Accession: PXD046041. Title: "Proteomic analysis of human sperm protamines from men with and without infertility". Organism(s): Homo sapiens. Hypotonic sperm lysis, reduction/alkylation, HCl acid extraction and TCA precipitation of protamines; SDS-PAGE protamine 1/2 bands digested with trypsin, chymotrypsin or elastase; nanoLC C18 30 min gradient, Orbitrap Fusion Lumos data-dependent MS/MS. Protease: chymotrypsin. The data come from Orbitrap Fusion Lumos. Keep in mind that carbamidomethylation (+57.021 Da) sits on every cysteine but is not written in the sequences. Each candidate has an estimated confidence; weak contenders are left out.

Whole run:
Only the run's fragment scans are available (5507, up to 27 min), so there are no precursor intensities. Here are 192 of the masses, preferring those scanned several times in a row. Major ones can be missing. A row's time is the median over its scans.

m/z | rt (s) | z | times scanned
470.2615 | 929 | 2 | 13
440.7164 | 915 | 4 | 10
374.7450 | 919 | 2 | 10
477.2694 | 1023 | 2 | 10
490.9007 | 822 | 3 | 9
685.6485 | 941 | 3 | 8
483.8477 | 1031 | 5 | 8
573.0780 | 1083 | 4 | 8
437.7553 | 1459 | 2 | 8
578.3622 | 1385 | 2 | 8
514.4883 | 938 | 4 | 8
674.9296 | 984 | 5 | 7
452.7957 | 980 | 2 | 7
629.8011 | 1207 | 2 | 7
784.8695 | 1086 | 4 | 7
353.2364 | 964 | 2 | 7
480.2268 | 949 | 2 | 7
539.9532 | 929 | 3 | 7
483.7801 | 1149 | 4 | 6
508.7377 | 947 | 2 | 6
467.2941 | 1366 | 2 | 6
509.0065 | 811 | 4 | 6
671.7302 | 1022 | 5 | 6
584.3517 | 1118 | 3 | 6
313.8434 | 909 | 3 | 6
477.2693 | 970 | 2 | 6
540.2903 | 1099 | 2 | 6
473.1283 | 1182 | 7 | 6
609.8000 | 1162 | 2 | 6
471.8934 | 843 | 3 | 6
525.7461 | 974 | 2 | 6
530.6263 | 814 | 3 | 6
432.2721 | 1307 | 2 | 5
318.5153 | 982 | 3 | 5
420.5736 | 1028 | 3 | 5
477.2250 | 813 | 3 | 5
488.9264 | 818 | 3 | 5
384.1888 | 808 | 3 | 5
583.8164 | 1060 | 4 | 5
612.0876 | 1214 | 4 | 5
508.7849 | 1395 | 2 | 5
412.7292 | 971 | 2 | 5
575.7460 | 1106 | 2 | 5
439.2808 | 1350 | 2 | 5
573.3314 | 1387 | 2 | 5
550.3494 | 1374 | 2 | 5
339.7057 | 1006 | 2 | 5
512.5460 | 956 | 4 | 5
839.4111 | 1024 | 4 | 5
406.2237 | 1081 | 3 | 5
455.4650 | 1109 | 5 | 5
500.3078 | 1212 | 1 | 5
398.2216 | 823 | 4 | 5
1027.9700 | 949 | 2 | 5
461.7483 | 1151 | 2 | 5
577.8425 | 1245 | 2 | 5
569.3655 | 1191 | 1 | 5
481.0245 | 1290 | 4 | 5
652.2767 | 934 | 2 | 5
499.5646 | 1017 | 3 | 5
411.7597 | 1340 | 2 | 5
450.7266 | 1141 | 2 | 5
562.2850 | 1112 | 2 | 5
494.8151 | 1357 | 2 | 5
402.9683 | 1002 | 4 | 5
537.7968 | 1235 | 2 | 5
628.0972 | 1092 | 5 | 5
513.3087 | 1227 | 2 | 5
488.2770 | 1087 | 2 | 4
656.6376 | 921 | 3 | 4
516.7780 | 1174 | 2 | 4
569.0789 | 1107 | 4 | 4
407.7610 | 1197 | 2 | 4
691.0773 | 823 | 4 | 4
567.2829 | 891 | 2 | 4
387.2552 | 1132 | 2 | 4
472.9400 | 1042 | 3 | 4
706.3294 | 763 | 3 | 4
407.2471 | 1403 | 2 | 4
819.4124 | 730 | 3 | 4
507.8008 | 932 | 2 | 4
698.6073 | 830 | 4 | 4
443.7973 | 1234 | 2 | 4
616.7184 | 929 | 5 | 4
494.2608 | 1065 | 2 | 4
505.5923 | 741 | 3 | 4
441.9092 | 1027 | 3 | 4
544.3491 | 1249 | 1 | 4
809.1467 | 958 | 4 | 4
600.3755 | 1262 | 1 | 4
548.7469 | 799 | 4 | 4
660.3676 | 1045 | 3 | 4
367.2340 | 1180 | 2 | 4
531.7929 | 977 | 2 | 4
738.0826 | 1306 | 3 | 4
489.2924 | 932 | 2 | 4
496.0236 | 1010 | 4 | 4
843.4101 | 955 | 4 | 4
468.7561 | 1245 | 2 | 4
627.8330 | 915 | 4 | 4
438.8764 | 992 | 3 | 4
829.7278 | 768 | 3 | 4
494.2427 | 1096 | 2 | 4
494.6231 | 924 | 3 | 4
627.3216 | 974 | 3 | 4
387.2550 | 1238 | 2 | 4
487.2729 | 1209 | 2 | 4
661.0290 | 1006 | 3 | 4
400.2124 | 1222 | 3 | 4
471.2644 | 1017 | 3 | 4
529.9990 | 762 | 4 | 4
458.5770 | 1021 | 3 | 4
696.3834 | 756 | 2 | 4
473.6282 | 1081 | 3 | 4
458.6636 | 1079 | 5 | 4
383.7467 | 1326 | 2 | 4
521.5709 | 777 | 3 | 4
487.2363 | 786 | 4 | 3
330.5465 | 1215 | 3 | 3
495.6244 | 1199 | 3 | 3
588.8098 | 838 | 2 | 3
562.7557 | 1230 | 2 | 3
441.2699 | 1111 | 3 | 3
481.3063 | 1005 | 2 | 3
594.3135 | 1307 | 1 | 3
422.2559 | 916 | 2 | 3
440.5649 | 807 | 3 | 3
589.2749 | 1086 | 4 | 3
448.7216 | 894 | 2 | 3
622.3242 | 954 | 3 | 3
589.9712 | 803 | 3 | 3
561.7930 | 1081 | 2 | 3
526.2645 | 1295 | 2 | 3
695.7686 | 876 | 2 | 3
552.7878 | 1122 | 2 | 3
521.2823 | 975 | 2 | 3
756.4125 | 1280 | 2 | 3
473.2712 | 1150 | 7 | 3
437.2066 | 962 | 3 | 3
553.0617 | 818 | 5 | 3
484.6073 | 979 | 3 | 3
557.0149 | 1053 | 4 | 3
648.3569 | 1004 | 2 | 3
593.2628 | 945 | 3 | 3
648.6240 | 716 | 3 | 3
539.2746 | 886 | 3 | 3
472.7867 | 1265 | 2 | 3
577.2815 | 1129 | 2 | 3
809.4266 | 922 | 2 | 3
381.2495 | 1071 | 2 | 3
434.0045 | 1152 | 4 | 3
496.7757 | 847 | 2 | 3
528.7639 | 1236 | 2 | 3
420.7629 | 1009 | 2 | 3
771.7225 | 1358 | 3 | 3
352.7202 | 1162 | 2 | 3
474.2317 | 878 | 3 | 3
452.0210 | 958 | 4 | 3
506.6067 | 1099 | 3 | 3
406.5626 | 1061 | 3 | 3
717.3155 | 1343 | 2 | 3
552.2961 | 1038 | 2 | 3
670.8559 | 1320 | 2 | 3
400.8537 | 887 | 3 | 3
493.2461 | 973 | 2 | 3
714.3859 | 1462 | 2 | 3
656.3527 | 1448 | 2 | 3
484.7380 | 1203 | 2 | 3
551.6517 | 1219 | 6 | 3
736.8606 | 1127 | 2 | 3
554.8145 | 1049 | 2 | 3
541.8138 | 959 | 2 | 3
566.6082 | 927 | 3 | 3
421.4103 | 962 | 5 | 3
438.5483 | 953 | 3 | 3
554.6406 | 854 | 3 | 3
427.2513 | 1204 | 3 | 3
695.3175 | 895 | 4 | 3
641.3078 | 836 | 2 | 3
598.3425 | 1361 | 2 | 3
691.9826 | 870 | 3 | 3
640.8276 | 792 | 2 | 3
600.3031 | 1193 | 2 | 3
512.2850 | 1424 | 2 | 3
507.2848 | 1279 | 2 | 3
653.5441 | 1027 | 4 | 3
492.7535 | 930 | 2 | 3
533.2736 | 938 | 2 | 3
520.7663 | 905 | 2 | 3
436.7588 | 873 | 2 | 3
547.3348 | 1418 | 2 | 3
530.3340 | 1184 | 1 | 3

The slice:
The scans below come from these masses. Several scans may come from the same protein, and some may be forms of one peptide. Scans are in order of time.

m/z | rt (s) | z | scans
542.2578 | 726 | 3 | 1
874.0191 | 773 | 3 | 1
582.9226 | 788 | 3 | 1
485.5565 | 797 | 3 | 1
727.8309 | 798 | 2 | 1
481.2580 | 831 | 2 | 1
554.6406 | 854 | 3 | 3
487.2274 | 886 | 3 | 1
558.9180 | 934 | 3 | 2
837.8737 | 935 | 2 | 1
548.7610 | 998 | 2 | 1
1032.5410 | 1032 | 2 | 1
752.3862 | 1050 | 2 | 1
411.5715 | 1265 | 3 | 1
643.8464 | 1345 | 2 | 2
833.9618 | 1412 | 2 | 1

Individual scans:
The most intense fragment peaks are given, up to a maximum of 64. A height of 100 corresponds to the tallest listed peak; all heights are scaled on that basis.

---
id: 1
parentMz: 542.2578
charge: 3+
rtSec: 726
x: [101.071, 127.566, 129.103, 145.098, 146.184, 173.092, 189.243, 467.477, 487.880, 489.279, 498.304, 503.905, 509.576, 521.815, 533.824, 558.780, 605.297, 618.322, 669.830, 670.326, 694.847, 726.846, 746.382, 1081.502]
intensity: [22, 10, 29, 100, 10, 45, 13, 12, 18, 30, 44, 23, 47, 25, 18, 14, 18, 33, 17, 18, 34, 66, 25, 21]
Putative peptide: TANEKSTM[Oxidation]QELNSR
Confidence in the match: 99%
Interpreted peaks:
a2 145.098
y12++ 726.846
b2 173.092
y12-CH4SO++ 694.847
y5 618.322
y4 489.279
y6 746.382
immonium Q 101.071
y9 1081.502
y11++ isotope 670.326
y10++ 605.297
y11++ 669.830

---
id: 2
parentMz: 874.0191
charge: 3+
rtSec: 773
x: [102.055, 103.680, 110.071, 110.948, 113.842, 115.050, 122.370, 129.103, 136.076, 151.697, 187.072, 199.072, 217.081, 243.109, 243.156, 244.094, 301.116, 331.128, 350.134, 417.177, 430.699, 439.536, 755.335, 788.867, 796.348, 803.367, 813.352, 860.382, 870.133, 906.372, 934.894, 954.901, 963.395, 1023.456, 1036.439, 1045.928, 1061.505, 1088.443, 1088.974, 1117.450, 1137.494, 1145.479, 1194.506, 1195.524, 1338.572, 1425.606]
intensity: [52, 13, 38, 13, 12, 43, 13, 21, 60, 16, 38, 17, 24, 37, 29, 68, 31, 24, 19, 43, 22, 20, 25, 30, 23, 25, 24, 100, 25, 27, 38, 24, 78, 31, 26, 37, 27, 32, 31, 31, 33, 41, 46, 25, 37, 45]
Putative peptide: GGESGGSYGGGEEASGSGGGYGGGSGKSSHS
Confidence in the match: 99%
Interpreted peaks:
y10 860.382
y23++ 963.395
b3 244.094
immonium Y 136.076
immonium E 102.055
y14 1194.506
y17 1425.606
b2 115.050
y4 417.177
y27++ 1145.479
immonium H 110.071
int. GE 187.072
y22++ 934.894
y16 1338.572
y2 243.109
y13 1137.494
y25++ 1088.443
y11 1023.456
int. GGGE 301.116
y21++ 906.372
y9 803.367
y23-NH3++ 954.901
int. ES 217.081
y19++ 813.352
b4 331.128
y10++ 430.699
int. ES-H2O 199.072

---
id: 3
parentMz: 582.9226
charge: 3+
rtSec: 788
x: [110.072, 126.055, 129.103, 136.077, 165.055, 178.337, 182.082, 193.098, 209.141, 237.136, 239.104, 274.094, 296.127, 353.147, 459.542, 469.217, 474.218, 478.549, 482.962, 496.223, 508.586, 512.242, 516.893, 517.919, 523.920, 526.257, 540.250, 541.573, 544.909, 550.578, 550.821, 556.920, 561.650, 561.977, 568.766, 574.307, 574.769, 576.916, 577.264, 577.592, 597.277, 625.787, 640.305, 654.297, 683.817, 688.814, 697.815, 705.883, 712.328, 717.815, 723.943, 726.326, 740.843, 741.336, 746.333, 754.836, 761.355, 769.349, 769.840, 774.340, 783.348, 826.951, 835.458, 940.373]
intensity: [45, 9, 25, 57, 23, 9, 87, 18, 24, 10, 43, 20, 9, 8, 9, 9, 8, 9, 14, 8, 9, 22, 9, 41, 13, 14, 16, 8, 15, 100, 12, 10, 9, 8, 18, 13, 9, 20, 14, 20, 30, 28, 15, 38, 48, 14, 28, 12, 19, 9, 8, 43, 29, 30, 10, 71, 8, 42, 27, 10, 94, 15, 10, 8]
Putative peptide: GRGSRGGSGGSYGGGGSGGGY
Confidence in the match: 90%
Interpreted peaks:
b20++ 783.348
y1 182.082
b19++ 754.836
immonium Y 136.077
y2 239.104
b18++ 726.326
b16++ 654.297
b14++ 597.277
b15++ 625.787
b17++ 697.815
prec-H2O+++ 576.916
b13++ 568.766
b12++ 540.250
b17-H2O++ 688.814
b20-H2O++ 774.340
b18-NH3++ 717.815
y3 296.127
y4 353.147

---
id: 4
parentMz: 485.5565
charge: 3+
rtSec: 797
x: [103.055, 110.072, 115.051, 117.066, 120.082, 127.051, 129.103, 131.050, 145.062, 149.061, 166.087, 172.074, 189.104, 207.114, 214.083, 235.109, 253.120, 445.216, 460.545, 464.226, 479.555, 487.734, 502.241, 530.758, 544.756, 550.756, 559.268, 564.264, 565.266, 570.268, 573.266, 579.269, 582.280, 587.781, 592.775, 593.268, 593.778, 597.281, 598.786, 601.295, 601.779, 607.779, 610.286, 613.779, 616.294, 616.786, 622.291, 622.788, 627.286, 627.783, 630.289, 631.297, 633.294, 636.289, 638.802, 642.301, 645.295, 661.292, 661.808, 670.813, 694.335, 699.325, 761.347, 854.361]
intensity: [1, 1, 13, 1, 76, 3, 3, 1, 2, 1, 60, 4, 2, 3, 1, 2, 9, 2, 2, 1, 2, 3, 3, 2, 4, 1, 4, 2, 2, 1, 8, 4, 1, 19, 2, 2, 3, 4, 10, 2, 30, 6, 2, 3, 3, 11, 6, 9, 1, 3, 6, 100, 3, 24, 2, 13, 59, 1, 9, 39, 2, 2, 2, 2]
Putative peptide: GGGSSRVCGRGGGGSF
Confidence in the match: 99%
Interpreted peaks:
immonium F 120.082
y1 166.087
b15++ 645.295
y14++ 670.813
b14++ 601.779
b15-H2O++ 636.289
y13++ 642.301
b2 115.051
y12++ 598.786
y14-H2O++ 661.808
y2 253.120
b13++ 573.266
b12++ 544.756
b3 172.074
y13-H2O++ 633.294
b6 502.241
b10++ 487.734
int. GS-H2O 127.051
y9 854.361
b14-NH3++ 593.268
y15++ 699.325
b13-H2O++ 564.264
prec-H2O+++ 479.555
y2-H2O 235.109
b14-H2O++ 592.775
int. GS 145.062
y8 694.335
b8 761.347
int. GS-CO 117.066

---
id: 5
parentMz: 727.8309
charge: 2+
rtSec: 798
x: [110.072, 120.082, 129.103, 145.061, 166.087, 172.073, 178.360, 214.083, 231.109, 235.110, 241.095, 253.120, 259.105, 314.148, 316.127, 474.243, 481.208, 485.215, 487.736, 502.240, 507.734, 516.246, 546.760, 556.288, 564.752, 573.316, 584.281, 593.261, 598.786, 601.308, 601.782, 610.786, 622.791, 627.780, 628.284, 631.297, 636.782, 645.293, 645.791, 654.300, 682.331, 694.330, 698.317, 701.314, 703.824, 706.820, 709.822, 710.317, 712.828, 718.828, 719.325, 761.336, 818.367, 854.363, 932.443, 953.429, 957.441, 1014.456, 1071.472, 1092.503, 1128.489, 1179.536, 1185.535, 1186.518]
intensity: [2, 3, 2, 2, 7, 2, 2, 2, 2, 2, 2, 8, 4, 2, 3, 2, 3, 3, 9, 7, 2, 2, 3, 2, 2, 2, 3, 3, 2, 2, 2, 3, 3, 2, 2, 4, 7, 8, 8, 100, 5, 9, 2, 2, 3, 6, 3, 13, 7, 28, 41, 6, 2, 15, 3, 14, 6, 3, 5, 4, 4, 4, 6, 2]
Same neutral mass as scan 4, in a different charge state and at about the same time. Shared peaks include scan 4's b10++, b14++, b15++, y1, y2, y8, y9 and y12++.
Putative peptide: GGGSSRVCGRGGGGSF
Confidence in the match: 99%
Interpreted peaks:
prec-NH3++ 719.325
prec-H2O++ 718.828
y9 854.363
y10 953.429
b10++ 487.736
y8 694.330
b15++ isotope 645.791
y2 253.120
b15++ 645.293
y1 166.087
b6 502.240
b15-NH3++ 636.782
b10-NH3 957.441
b14-NH3 1185.535
b8 761.336
b12-NH3 1071.472
y12-NH3 1179.536
y11-NH3 1092.503
b4 259.105
b11-NH3 1014.456
immonium F 120.082
b7-NH3 584.281
b14-NH3++ 593.261
y6 481.208
b6-NH3 485.215
y11-NH3++ 546.760
b7 601.308
b3 172.073
y12++ 598.786
b13-NH3++ 564.752
b11++ 516.246
b14++ 601.782
a4 231.109
b9 818.367
int. GS 145.061
y2-H2O 235.110
a7 573.316
b4-H2O 241.095
b11-NH3++ 507.734
a6 474.243

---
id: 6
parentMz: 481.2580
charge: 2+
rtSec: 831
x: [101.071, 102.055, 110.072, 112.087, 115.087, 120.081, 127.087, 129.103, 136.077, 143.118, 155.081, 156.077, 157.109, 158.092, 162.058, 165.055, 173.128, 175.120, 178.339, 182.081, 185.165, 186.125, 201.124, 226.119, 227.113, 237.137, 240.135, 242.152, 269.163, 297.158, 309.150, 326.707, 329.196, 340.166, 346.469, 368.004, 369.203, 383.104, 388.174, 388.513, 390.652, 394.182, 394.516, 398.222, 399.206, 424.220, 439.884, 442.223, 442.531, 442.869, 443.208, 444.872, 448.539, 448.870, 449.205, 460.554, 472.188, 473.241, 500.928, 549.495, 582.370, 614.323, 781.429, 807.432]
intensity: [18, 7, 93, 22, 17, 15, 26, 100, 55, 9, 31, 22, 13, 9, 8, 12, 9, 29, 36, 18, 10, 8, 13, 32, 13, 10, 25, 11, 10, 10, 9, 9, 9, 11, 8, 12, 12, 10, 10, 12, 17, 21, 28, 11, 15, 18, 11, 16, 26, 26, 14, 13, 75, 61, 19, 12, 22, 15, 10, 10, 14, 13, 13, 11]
Putative peptide: GPAAIQKNY
Confidence in the match: 65%
Next best: another sequence or form (prob. 35%)
Interpreted peaks:
immonium Y 136.077
b3 226.119
b2 155.081
a2 127.087
y3 424.220
y1 182.081
immonium Q 101.071
y7 807.432
b4 297.158
a4 269.163

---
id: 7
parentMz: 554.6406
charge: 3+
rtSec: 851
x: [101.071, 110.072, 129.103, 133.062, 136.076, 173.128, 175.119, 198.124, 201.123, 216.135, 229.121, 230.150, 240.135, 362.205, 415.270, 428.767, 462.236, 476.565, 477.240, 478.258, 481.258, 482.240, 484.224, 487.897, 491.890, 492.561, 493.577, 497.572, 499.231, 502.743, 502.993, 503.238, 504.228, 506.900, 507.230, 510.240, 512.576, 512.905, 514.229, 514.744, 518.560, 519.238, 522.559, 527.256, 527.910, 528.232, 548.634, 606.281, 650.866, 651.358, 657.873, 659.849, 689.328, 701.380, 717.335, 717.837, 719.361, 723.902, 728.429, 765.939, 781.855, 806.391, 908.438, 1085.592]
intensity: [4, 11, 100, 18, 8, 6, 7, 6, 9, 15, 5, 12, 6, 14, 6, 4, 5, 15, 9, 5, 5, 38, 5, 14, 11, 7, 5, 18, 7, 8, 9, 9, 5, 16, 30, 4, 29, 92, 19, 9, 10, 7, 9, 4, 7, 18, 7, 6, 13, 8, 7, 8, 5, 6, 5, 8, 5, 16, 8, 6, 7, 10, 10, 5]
Putative peptide: SKKAALEKSLEDTKN
Confidence in the match: 99%
Interpreted peaks:
y1 133.062
y13++ 723.902
b2 216.135
y3 362.205
b12++ 650.866
y7 806.391
y4 477.240
b7 728.429
y12++ 659.849
prec-H2O+++ 548.634
y5 606.281
b4 415.270
b13++ 701.380
b2-H2O 198.124
y6 719.361
b8++ 428.767

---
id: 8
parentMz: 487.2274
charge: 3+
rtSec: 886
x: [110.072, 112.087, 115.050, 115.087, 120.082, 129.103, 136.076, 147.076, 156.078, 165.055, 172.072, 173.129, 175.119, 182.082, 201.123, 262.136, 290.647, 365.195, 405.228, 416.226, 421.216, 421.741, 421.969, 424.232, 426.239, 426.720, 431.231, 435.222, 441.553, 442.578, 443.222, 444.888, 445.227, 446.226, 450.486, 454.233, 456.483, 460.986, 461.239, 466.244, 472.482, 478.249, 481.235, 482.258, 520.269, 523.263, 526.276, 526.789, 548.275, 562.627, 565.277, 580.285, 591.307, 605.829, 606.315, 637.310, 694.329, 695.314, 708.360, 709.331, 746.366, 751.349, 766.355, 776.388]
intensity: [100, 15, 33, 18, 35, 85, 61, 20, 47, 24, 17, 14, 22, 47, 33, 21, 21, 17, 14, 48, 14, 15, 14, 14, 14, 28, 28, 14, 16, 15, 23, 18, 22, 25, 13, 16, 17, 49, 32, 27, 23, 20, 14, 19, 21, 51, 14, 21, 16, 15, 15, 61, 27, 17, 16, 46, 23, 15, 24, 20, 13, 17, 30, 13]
Putative peptide: SRFSSSGGGGGGGRFS
Confidence in the match: 99%
Interpreted peaks:
y6 580.285
y5 523.263
y7 637.310
immonium F 120.082
b8 766.355
y4 466.244
y8 694.329
y6++ 290.647
y5++ 262.136
b7 709.331
b4 478.249
y9 751.349
int. GGG 172.072
immonium R-NH3 112.087
b5 565.277

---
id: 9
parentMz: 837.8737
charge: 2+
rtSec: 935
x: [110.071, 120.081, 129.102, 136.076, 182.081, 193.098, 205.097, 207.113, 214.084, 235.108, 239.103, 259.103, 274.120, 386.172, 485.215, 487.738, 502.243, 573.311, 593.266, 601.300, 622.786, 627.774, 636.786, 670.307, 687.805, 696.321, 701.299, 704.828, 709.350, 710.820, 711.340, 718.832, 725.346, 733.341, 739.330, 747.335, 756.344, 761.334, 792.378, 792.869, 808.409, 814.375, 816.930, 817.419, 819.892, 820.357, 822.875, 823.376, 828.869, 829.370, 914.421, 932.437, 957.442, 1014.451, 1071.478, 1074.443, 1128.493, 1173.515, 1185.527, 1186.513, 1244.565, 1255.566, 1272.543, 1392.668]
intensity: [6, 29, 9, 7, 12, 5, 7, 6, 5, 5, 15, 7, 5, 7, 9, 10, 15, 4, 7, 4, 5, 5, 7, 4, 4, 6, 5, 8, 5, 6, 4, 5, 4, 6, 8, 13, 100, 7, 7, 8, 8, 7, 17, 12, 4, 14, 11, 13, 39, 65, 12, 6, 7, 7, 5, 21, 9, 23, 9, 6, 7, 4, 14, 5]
Relative to scan 4, this peptide measures about 220.09 Da heavier. The peaks in common include scan 4's b6, b8 and b10++. Shifted by that mass: scan 4's y1 to 386.172 (y3 here), y8 to 914.421 (y10 here), y9 to 1074.443 (y11 here).
Putative peptide: GGGSSRVCGRGGGGSFGY
Confidence in the match: 90%
Interpreted peaks:
prec-NH3++ 829.370
prec-H2O++ 828.869
immonium F 120.081
y12 1173.515
y11 1074.443
y2 239.103
b6 502.243
b15-NH3 1272.543
b17++ 747.335
y10 914.421
y1 182.081
b10++ 487.738
b6-NH3 485.215
b13-NH3 1128.493
b14-NH3 1185.527
b11-NH3 1014.451
y3 386.172
b8 761.334
b14-NH3++ 593.266
int. FG 205.097
b15-NH3++ 636.786
b10-NH3 957.442
b4 259.103
immonium Y 136.076
a8 733.341
int. SF-CO 207.113
b12-NH3 1071.478
int. SF 235.108
b16++ 718.832
y8 701.299
b7 601.300
a7 573.311

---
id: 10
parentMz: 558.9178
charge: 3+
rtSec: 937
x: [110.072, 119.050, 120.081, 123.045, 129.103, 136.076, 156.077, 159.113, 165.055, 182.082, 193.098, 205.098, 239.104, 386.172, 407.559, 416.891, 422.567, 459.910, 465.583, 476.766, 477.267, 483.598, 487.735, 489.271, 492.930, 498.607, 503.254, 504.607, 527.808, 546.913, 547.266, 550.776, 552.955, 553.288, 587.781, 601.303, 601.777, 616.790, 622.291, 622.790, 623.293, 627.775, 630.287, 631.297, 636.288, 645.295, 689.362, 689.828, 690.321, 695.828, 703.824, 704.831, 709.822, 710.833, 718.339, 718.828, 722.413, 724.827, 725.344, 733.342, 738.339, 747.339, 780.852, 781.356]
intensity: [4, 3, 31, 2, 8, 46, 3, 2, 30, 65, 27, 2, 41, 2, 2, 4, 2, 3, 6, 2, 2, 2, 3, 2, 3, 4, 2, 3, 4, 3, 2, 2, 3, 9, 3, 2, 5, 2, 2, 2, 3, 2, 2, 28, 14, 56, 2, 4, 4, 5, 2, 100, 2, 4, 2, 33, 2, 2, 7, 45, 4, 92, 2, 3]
The same neutral mass as scan 9, at another charge and at about the same time. The peaks in common include that scan's b7, b10++, b16++, b17++, y1, y2 and y3.
Putative peptide: GGGSSRVCGRGGGGSFGY
Confidence in the match: 90%
Interpreted peaks:
b17++ 747.339
y1 182.082
b15++ 645.295
immonium Y 136.076
y2 239.104
b16++ 718.828
immonium F 120.081
b15-H2O++ 636.288
b14++ 601.777
b17-H2O++ 738.339
b10++ 487.735
y16++ isotope 781.356
y3 386.172
b16-H2O++ 709.822
y16++ 780.852
int. FG 205.098
b7 601.303

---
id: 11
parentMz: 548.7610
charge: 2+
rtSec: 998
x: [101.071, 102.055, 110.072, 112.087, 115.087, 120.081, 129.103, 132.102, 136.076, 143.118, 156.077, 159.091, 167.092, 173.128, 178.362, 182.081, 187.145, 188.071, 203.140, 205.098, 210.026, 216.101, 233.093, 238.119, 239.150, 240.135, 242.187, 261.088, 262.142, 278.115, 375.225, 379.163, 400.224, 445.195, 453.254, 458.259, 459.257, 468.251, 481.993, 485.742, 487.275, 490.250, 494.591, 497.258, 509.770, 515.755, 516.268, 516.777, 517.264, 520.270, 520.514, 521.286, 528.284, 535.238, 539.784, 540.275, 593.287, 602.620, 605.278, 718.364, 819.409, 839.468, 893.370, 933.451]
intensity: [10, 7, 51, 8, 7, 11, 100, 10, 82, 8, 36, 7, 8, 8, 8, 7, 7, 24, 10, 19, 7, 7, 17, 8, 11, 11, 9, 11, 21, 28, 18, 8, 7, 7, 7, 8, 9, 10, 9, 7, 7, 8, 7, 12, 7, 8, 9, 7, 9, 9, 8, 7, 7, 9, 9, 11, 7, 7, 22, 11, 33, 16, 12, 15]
Putative peptide: YNTIDDLKD
Confidence in the match: 99%
Interpreted peaks:
immonium Y 136.076
y7 819.409
b2 278.115
y5 605.278
y2 262.142
y3 375.225
y8 933.451
b2-NH3 261.088
y6 718.364
y4 490.250
b3 379.163
int. TIDD 445.195

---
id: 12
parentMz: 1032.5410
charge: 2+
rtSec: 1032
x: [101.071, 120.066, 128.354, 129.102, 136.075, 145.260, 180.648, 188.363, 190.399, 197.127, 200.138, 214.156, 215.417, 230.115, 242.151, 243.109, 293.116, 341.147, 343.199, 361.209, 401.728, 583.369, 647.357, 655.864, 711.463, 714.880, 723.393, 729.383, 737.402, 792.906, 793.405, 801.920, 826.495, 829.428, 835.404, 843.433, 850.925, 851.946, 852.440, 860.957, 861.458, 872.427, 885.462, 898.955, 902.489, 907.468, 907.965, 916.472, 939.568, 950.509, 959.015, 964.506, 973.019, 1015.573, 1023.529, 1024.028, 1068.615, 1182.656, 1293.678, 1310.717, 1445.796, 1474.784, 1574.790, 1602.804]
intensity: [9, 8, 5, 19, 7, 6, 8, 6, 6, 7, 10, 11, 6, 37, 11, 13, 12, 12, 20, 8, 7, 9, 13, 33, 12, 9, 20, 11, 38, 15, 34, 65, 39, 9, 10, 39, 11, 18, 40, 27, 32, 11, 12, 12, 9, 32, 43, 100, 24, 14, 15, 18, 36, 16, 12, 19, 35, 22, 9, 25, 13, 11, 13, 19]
Putative peptide: IAKNRKDIENQYETQIT
Confidence in the match: 99%
Interpreted peaks:
b15++ 916.472
b13++ 801.920
b15-NH3++ 907.965
b14++ 852.440
b7 826.495
b14-H2O++ 843.433
b12++ 737.402
int. TQ 230.115
b16++ 973.019
b9 1068.615
b13-NH3++ 793.405
b11++ 655.864
b15-H2O++ 907.468
b11 1310.717
b8 939.568
b10 1182.656
y3-H2O 343.199
b13 1602.804
prec-NH3++ 1024.028
b16-NH3++ 964.506
b13-H2O++ 792.906
b11-NH3++ 647.357
int. NQ 243.109
b6 711.463
prec-H2O++ 1023.529
int. YE 293.116
int. QI-CO 214.156
int. QI 242.151
int. AK 200.138
b11-NH3 1293.678
immonium Q 101.071
b5 583.369
y3 361.209
y1 120.066
immonium Y 136.075

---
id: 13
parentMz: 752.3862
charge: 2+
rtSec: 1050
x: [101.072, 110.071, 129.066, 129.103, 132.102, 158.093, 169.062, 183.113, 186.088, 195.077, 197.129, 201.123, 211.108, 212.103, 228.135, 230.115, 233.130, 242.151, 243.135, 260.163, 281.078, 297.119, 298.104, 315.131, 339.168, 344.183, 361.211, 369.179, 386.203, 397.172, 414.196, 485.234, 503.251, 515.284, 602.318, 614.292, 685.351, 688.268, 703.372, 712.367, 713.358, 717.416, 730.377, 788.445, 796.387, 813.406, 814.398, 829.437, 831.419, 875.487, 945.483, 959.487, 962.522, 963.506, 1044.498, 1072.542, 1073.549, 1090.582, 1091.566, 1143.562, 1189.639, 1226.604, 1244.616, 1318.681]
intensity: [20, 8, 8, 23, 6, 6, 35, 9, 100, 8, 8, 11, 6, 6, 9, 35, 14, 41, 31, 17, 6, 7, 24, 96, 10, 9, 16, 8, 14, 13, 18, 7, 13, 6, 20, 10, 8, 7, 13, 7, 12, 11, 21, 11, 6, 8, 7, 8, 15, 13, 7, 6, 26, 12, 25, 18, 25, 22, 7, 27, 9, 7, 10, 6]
Putative peptide: GQEVQSSAKEVTQL
Confidence in the match: 99%
Interpreted peaks:
b2 186.088
b3 315.131
y2-H2O 242.151
int. TQ 230.115
b2-NH3 169.062
y2-NH3 243.135
b11 1143.562
y9 962.522
b10 1044.498
y10-NH3 1073.549
b3-NH3 298.104
y10 1090.582
immonium Q 101.072
b4 414.196
y2 260.163
y3 361.211
a4 386.203
b4-NH3 397.172
y8 875.487
y6 717.416
int. VT 201.123
y7 788.445
b12 1244.616
b12-NH3++ 614.292
int. VT-H2O 183.113
int. VQ 228.135
y11 1189.639
y3-NH3 344.183
int. QEVQ 485.234
b12-H2O 1226.604
y9-NH3 945.483
b3-H2O 297.119
y1 132.102
a2 158.093
y12 1318.681
int. TQ-H2O 212.103

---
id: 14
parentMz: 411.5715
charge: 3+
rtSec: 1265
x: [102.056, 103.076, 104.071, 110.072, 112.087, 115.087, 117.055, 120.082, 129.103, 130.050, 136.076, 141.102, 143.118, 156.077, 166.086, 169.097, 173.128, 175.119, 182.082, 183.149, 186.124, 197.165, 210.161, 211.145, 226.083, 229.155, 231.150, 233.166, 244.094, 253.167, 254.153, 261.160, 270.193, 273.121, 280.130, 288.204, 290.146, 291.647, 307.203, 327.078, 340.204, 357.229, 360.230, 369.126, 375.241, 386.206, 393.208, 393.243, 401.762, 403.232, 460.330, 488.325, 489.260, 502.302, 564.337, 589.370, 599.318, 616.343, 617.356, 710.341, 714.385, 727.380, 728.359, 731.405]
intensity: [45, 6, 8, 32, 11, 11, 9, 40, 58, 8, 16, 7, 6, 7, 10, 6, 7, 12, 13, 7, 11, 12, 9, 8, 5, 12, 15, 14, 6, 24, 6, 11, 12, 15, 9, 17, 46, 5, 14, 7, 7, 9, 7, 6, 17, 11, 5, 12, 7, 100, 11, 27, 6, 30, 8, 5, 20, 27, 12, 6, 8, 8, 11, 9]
Putative peptide: KVFLENVIRD
Confidence in the match: 99%
Interpreted peaks:
y3 403.232
y2 290.146
immonium E 102.056
immonium F 120.082
y4 502.302
b4 488.325
y5 616.343
y5-NH3 599.318
b3 375.241
y2-NH3 273.121
int. FL-CO 233.166
int. IR 270.193
immonium R-NH3 112.087
y6-NH3 728.359
int. FL 261.160
y3-NH3 386.206
a4 460.330
b6 731.405
b3-H2O 357.229
b2-H2O 210.161
y6-H2O 727.380
b2-NH3 211.145
b6-NH3 714.385
int. VFL 360.230
int. EN 244.094
int. EN-H2O 226.083

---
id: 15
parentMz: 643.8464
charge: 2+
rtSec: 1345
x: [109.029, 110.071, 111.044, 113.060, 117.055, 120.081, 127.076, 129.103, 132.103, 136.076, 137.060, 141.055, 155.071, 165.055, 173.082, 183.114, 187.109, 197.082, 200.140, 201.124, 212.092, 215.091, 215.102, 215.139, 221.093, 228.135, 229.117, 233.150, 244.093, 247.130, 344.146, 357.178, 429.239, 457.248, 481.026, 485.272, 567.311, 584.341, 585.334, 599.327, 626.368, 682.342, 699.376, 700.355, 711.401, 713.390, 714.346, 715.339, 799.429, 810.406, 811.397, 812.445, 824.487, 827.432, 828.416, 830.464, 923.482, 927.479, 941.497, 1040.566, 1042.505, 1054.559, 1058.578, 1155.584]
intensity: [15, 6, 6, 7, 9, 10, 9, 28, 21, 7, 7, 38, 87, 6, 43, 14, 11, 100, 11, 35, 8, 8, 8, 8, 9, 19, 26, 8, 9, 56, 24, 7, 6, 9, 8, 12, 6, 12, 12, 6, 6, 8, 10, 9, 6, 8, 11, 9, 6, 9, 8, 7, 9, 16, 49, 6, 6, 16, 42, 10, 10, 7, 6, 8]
Putative peptide: IDDLKDQIVDL
Confidence in the match: 99%
Interpreted peaks:
y2 247.130
b7 828.416
b8 941.497
a2 201.124
b2 229.117
b3 344.146
y1 132.103
int. LKDQ 485.272
b5 585.334
b9 1040.566
b7-H2O 810.406
b6 700.355
b10 1155.584
b7-NH3 811.397
b6-H2O 682.342
y7-H2O 812.445
int. DQI 357.178
b8-H2O 923.482
b5-H2O 567.311
y9 1058.578
y7 830.464

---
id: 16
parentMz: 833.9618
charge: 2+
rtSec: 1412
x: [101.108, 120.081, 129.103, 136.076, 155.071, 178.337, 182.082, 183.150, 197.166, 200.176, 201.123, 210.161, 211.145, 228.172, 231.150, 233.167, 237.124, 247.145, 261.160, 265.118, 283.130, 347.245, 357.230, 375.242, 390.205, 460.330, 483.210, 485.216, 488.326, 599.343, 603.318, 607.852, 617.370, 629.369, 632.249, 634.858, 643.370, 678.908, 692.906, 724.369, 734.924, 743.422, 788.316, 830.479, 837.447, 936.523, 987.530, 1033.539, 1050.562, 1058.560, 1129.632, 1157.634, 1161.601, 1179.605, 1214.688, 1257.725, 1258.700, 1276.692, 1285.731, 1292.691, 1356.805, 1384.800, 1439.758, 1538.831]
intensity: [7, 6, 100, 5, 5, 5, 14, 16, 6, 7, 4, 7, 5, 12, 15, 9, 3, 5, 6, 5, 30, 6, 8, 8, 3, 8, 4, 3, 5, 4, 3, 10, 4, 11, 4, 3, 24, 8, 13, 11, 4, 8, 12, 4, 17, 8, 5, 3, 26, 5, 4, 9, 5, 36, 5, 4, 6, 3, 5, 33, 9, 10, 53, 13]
Compared with scan 14, this peptide measures about 434.22 Da heavier. Recurring here: scan 14's b3 and b4. Shifted by that mass: that scan's y2 to 724.369 (y6 here), y3 to 837.447 (y7 here), y4 to 936.523 (y8 here), y5 to 1050.562 (y9 here).
Putative peptide: KVFLENVIRDAVTY
Confidence in the match: 99%
Interpreted peaks:
y12 1439.758
y10 1179.605
y11 1292.691
y2 283.130
y9 1050.562
b11++ 643.370
y7 837.447
y1 182.082
y13 1538.831
b12++ 692.906
b2 228.172
y6 724.369
b12 1384.800
b10++ 607.852
int. FL-CO 233.167
a12 1356.805
a4 460.330
b3 375.242
b13++ 743.422
b3-H2O 357.230
y8 936.523
b2-H2O 210.161
a1 101.108
a2 200.176
int. FL 261.160
immonium F 120.081
a3 347.245
immonium Y 136.076
b11 1285.731
int. VF 247.145
b2-NH3 211.145
b4 488.326
y10-H2O 1161.601
b10 1214.688
y2-H2O 265.118
b10-NH3++ 599.343
int. VT 201.123
b5 617.370
b7 830.479
b11-NH3++ 634.858
y9-NH3 1033.539
int. FLE 390.205

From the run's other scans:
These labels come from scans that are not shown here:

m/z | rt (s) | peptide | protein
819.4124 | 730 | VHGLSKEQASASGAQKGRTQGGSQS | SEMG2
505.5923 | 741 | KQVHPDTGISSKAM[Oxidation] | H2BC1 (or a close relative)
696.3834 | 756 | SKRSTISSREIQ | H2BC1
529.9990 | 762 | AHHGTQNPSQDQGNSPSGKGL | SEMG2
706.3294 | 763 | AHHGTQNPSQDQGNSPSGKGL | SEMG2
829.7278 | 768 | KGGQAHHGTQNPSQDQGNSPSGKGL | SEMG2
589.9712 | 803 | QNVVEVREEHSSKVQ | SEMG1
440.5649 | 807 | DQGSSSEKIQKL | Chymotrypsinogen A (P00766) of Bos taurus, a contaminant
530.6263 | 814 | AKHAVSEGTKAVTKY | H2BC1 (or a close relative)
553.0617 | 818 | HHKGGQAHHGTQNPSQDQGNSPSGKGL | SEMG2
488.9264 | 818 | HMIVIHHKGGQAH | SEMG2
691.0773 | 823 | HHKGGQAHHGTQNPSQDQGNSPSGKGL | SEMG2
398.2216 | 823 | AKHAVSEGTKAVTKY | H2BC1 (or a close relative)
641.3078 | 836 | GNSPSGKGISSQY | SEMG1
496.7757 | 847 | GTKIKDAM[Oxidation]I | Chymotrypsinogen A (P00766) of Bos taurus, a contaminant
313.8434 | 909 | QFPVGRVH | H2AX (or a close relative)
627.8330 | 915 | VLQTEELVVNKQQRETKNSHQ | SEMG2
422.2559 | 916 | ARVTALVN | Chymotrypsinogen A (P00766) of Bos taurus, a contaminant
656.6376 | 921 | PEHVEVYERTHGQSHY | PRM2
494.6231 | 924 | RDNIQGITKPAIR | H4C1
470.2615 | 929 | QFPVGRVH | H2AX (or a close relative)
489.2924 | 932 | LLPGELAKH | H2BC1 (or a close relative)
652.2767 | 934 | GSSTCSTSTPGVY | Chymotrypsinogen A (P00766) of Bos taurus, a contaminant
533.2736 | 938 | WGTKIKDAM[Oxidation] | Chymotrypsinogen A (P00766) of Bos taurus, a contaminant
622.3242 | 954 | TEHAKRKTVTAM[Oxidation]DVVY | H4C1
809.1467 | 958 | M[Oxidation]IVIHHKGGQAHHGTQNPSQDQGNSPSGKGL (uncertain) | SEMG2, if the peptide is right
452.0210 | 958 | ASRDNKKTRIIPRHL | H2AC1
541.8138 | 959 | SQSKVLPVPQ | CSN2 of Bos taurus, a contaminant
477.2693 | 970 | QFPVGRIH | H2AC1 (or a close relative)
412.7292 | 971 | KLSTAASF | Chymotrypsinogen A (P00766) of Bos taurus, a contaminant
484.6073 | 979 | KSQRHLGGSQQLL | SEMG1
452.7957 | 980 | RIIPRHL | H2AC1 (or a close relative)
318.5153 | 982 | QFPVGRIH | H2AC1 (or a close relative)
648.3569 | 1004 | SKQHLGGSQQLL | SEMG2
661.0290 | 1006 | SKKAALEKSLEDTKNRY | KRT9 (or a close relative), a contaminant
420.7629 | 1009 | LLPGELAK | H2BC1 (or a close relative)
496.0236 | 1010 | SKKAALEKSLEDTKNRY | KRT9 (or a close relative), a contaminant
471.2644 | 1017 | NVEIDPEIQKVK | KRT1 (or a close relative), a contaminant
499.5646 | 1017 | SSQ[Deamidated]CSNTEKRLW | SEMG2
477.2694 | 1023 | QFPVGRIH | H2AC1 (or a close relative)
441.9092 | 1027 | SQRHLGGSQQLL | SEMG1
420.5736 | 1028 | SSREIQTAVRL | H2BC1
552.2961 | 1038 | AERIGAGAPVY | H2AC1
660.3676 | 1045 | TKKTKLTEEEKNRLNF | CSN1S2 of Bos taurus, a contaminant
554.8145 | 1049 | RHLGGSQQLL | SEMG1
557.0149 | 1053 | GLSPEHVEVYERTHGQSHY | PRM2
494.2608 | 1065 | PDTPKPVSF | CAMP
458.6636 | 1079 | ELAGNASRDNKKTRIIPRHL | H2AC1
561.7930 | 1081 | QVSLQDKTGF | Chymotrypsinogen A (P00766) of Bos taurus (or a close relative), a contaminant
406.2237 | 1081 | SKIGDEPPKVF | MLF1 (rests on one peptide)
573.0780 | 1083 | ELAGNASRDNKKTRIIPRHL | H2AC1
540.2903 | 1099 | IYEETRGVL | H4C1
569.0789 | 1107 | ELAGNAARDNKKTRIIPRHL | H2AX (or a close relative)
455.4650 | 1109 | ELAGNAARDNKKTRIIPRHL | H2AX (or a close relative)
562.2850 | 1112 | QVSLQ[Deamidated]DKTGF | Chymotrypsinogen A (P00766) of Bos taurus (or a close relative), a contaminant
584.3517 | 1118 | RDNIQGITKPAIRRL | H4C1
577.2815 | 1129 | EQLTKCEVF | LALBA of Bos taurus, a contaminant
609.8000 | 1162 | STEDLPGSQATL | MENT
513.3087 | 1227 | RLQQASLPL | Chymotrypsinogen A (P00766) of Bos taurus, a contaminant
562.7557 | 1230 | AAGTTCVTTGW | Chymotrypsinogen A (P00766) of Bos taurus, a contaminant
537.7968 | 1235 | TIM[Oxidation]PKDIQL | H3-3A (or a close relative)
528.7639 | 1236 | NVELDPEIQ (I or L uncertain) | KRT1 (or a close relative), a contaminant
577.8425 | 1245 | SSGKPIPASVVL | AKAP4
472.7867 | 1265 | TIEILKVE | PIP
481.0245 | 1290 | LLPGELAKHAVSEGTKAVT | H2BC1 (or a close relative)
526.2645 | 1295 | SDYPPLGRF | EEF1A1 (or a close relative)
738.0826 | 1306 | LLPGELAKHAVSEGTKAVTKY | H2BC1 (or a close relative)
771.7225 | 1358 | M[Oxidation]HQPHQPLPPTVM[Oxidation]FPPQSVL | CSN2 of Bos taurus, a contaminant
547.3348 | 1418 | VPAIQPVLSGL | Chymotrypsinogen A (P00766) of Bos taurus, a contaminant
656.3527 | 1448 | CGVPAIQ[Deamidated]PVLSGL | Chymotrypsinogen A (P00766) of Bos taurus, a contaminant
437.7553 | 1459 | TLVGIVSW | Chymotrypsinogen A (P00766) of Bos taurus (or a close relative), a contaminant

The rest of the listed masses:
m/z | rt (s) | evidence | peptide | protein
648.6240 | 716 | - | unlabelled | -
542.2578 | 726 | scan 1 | TANEKSTM[Oxidation]QELNSR | KRT9 (or a close relative), a contaminant
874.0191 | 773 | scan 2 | GGESGGSYGGGEEASGSGGGYGGGSGKSSHS | KRT9 (or a close relative), a contaminant
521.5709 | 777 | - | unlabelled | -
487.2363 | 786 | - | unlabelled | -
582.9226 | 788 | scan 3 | GRGSRGGSGGSYGGGGSGGGY | KRT9 (or a close relative), a contaminant
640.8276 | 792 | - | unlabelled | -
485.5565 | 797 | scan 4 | GGGSSRVCGRGGGGSF | KRT9 (or a close relative), a contaminant
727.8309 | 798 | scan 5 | GGGSSRVCGRGGGGSF | KRT9 (or a close relative), a contaminant
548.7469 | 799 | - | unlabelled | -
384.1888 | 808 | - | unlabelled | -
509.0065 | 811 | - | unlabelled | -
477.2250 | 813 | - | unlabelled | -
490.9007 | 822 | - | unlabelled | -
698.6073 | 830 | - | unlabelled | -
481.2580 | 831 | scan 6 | GPAAIQKNY (uncertain) | KRT9 (or a close relative), a contaminant, if the peptide is right
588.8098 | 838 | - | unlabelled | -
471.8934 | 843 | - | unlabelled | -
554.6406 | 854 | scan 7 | SKKAALEKSLEDTKN | KRT9 (or a close relative), a contaminant
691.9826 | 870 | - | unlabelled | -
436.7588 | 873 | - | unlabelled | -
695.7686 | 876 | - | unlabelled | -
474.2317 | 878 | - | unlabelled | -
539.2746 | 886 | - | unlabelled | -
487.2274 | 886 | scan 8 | SRFSSSGGGGGGGRFS | KRT9 (or a close relative), a contaminant
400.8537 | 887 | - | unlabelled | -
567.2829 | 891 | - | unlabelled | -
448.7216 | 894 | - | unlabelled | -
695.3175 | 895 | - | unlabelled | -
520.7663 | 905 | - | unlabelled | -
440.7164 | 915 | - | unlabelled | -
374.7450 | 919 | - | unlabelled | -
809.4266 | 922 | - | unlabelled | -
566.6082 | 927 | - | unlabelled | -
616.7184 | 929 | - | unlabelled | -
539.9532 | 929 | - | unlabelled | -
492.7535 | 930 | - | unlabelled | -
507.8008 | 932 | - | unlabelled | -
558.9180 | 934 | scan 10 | GGGSSRVCGRGGGGSFGY | KRT9 (or a close relative), a contaminant
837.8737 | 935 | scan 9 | GGGSSRVCGRGGGGSFGY | KRT9 (or a close relative), a contaminant
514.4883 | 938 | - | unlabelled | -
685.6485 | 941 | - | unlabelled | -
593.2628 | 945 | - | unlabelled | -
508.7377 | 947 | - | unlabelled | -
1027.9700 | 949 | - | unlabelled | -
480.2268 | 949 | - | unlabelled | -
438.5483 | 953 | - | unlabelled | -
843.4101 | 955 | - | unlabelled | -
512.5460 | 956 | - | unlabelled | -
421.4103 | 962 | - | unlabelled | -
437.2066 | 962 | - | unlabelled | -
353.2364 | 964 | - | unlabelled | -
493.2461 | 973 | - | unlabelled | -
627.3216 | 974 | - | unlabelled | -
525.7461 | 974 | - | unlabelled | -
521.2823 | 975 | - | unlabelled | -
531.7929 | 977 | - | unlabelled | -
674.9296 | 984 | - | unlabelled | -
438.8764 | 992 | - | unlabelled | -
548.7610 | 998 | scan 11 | YNTIDDLKD | KRT9 (or a close relative), a contaminant
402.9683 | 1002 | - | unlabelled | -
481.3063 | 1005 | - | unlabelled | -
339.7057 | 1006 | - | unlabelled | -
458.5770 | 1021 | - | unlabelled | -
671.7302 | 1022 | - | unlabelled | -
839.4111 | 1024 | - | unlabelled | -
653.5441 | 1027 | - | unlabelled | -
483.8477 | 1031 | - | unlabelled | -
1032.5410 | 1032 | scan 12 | IAKNRKDIENQYETQIT | KRT9 (or a close relative), a contaminant
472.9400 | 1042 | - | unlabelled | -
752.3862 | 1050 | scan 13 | GQEVQSSAKEVTQL | KRT9 (or a close relative), a contaminant
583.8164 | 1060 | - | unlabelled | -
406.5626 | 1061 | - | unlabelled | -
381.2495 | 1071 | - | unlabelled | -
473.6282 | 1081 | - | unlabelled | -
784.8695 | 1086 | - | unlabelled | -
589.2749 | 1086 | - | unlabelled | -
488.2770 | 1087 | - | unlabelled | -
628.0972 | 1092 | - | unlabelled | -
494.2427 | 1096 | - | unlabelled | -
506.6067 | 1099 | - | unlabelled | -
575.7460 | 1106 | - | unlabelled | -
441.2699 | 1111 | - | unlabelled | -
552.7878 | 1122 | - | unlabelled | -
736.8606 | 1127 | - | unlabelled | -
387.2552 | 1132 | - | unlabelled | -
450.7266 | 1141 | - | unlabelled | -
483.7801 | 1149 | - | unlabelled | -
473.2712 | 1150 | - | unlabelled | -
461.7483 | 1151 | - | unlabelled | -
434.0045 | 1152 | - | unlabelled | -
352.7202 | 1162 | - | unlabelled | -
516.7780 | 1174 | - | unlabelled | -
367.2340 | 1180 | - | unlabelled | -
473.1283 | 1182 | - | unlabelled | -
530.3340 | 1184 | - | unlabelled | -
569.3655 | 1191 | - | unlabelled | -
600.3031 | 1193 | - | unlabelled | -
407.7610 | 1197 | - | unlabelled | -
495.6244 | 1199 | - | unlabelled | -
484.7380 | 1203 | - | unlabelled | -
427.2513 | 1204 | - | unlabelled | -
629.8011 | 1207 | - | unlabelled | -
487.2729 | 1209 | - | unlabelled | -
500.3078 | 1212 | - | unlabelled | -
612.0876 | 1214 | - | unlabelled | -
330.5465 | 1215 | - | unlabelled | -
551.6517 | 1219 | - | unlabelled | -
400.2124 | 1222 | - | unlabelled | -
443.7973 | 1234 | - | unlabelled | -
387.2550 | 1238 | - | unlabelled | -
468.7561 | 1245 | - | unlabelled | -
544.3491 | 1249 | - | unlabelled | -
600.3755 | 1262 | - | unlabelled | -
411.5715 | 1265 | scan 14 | KVFLENVIRD | H4C1
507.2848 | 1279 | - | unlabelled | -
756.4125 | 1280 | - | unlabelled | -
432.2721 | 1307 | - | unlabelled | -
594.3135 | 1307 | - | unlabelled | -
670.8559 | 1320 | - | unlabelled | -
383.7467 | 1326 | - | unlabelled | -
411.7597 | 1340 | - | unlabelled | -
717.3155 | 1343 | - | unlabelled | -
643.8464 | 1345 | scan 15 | IDDLKDQIVDL | KRT9 (or a close relative), a contaminant
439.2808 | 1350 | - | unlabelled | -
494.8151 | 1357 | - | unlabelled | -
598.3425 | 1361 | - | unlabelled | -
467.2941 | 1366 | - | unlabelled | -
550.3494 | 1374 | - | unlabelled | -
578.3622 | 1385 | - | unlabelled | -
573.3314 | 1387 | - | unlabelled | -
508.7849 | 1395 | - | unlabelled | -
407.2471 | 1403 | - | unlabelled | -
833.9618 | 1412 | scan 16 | KVFLENVIRDAVTY | H4C1
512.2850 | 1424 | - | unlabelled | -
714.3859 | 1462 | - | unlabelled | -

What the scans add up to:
- Scans 1, 2, 3, 4, 5, 7, 8, 9, 10, 11, 12, 13 and 15: 11 peptides of Keratin, type I cytoskeletal 9 (KRT9, P35527), a common contaminant. These scans cover residues 33-48, 54-71, 150-163, 205-218, 334-350, 360-373, 389-403, 486-506 and 593-623 of its 623 residues. Scan 6 may belong here too.
- Scans 14 and 16: 2 peptides of Histone H4 (H4C1, P62805). These scans cover residues 60-73 of its 103 residues.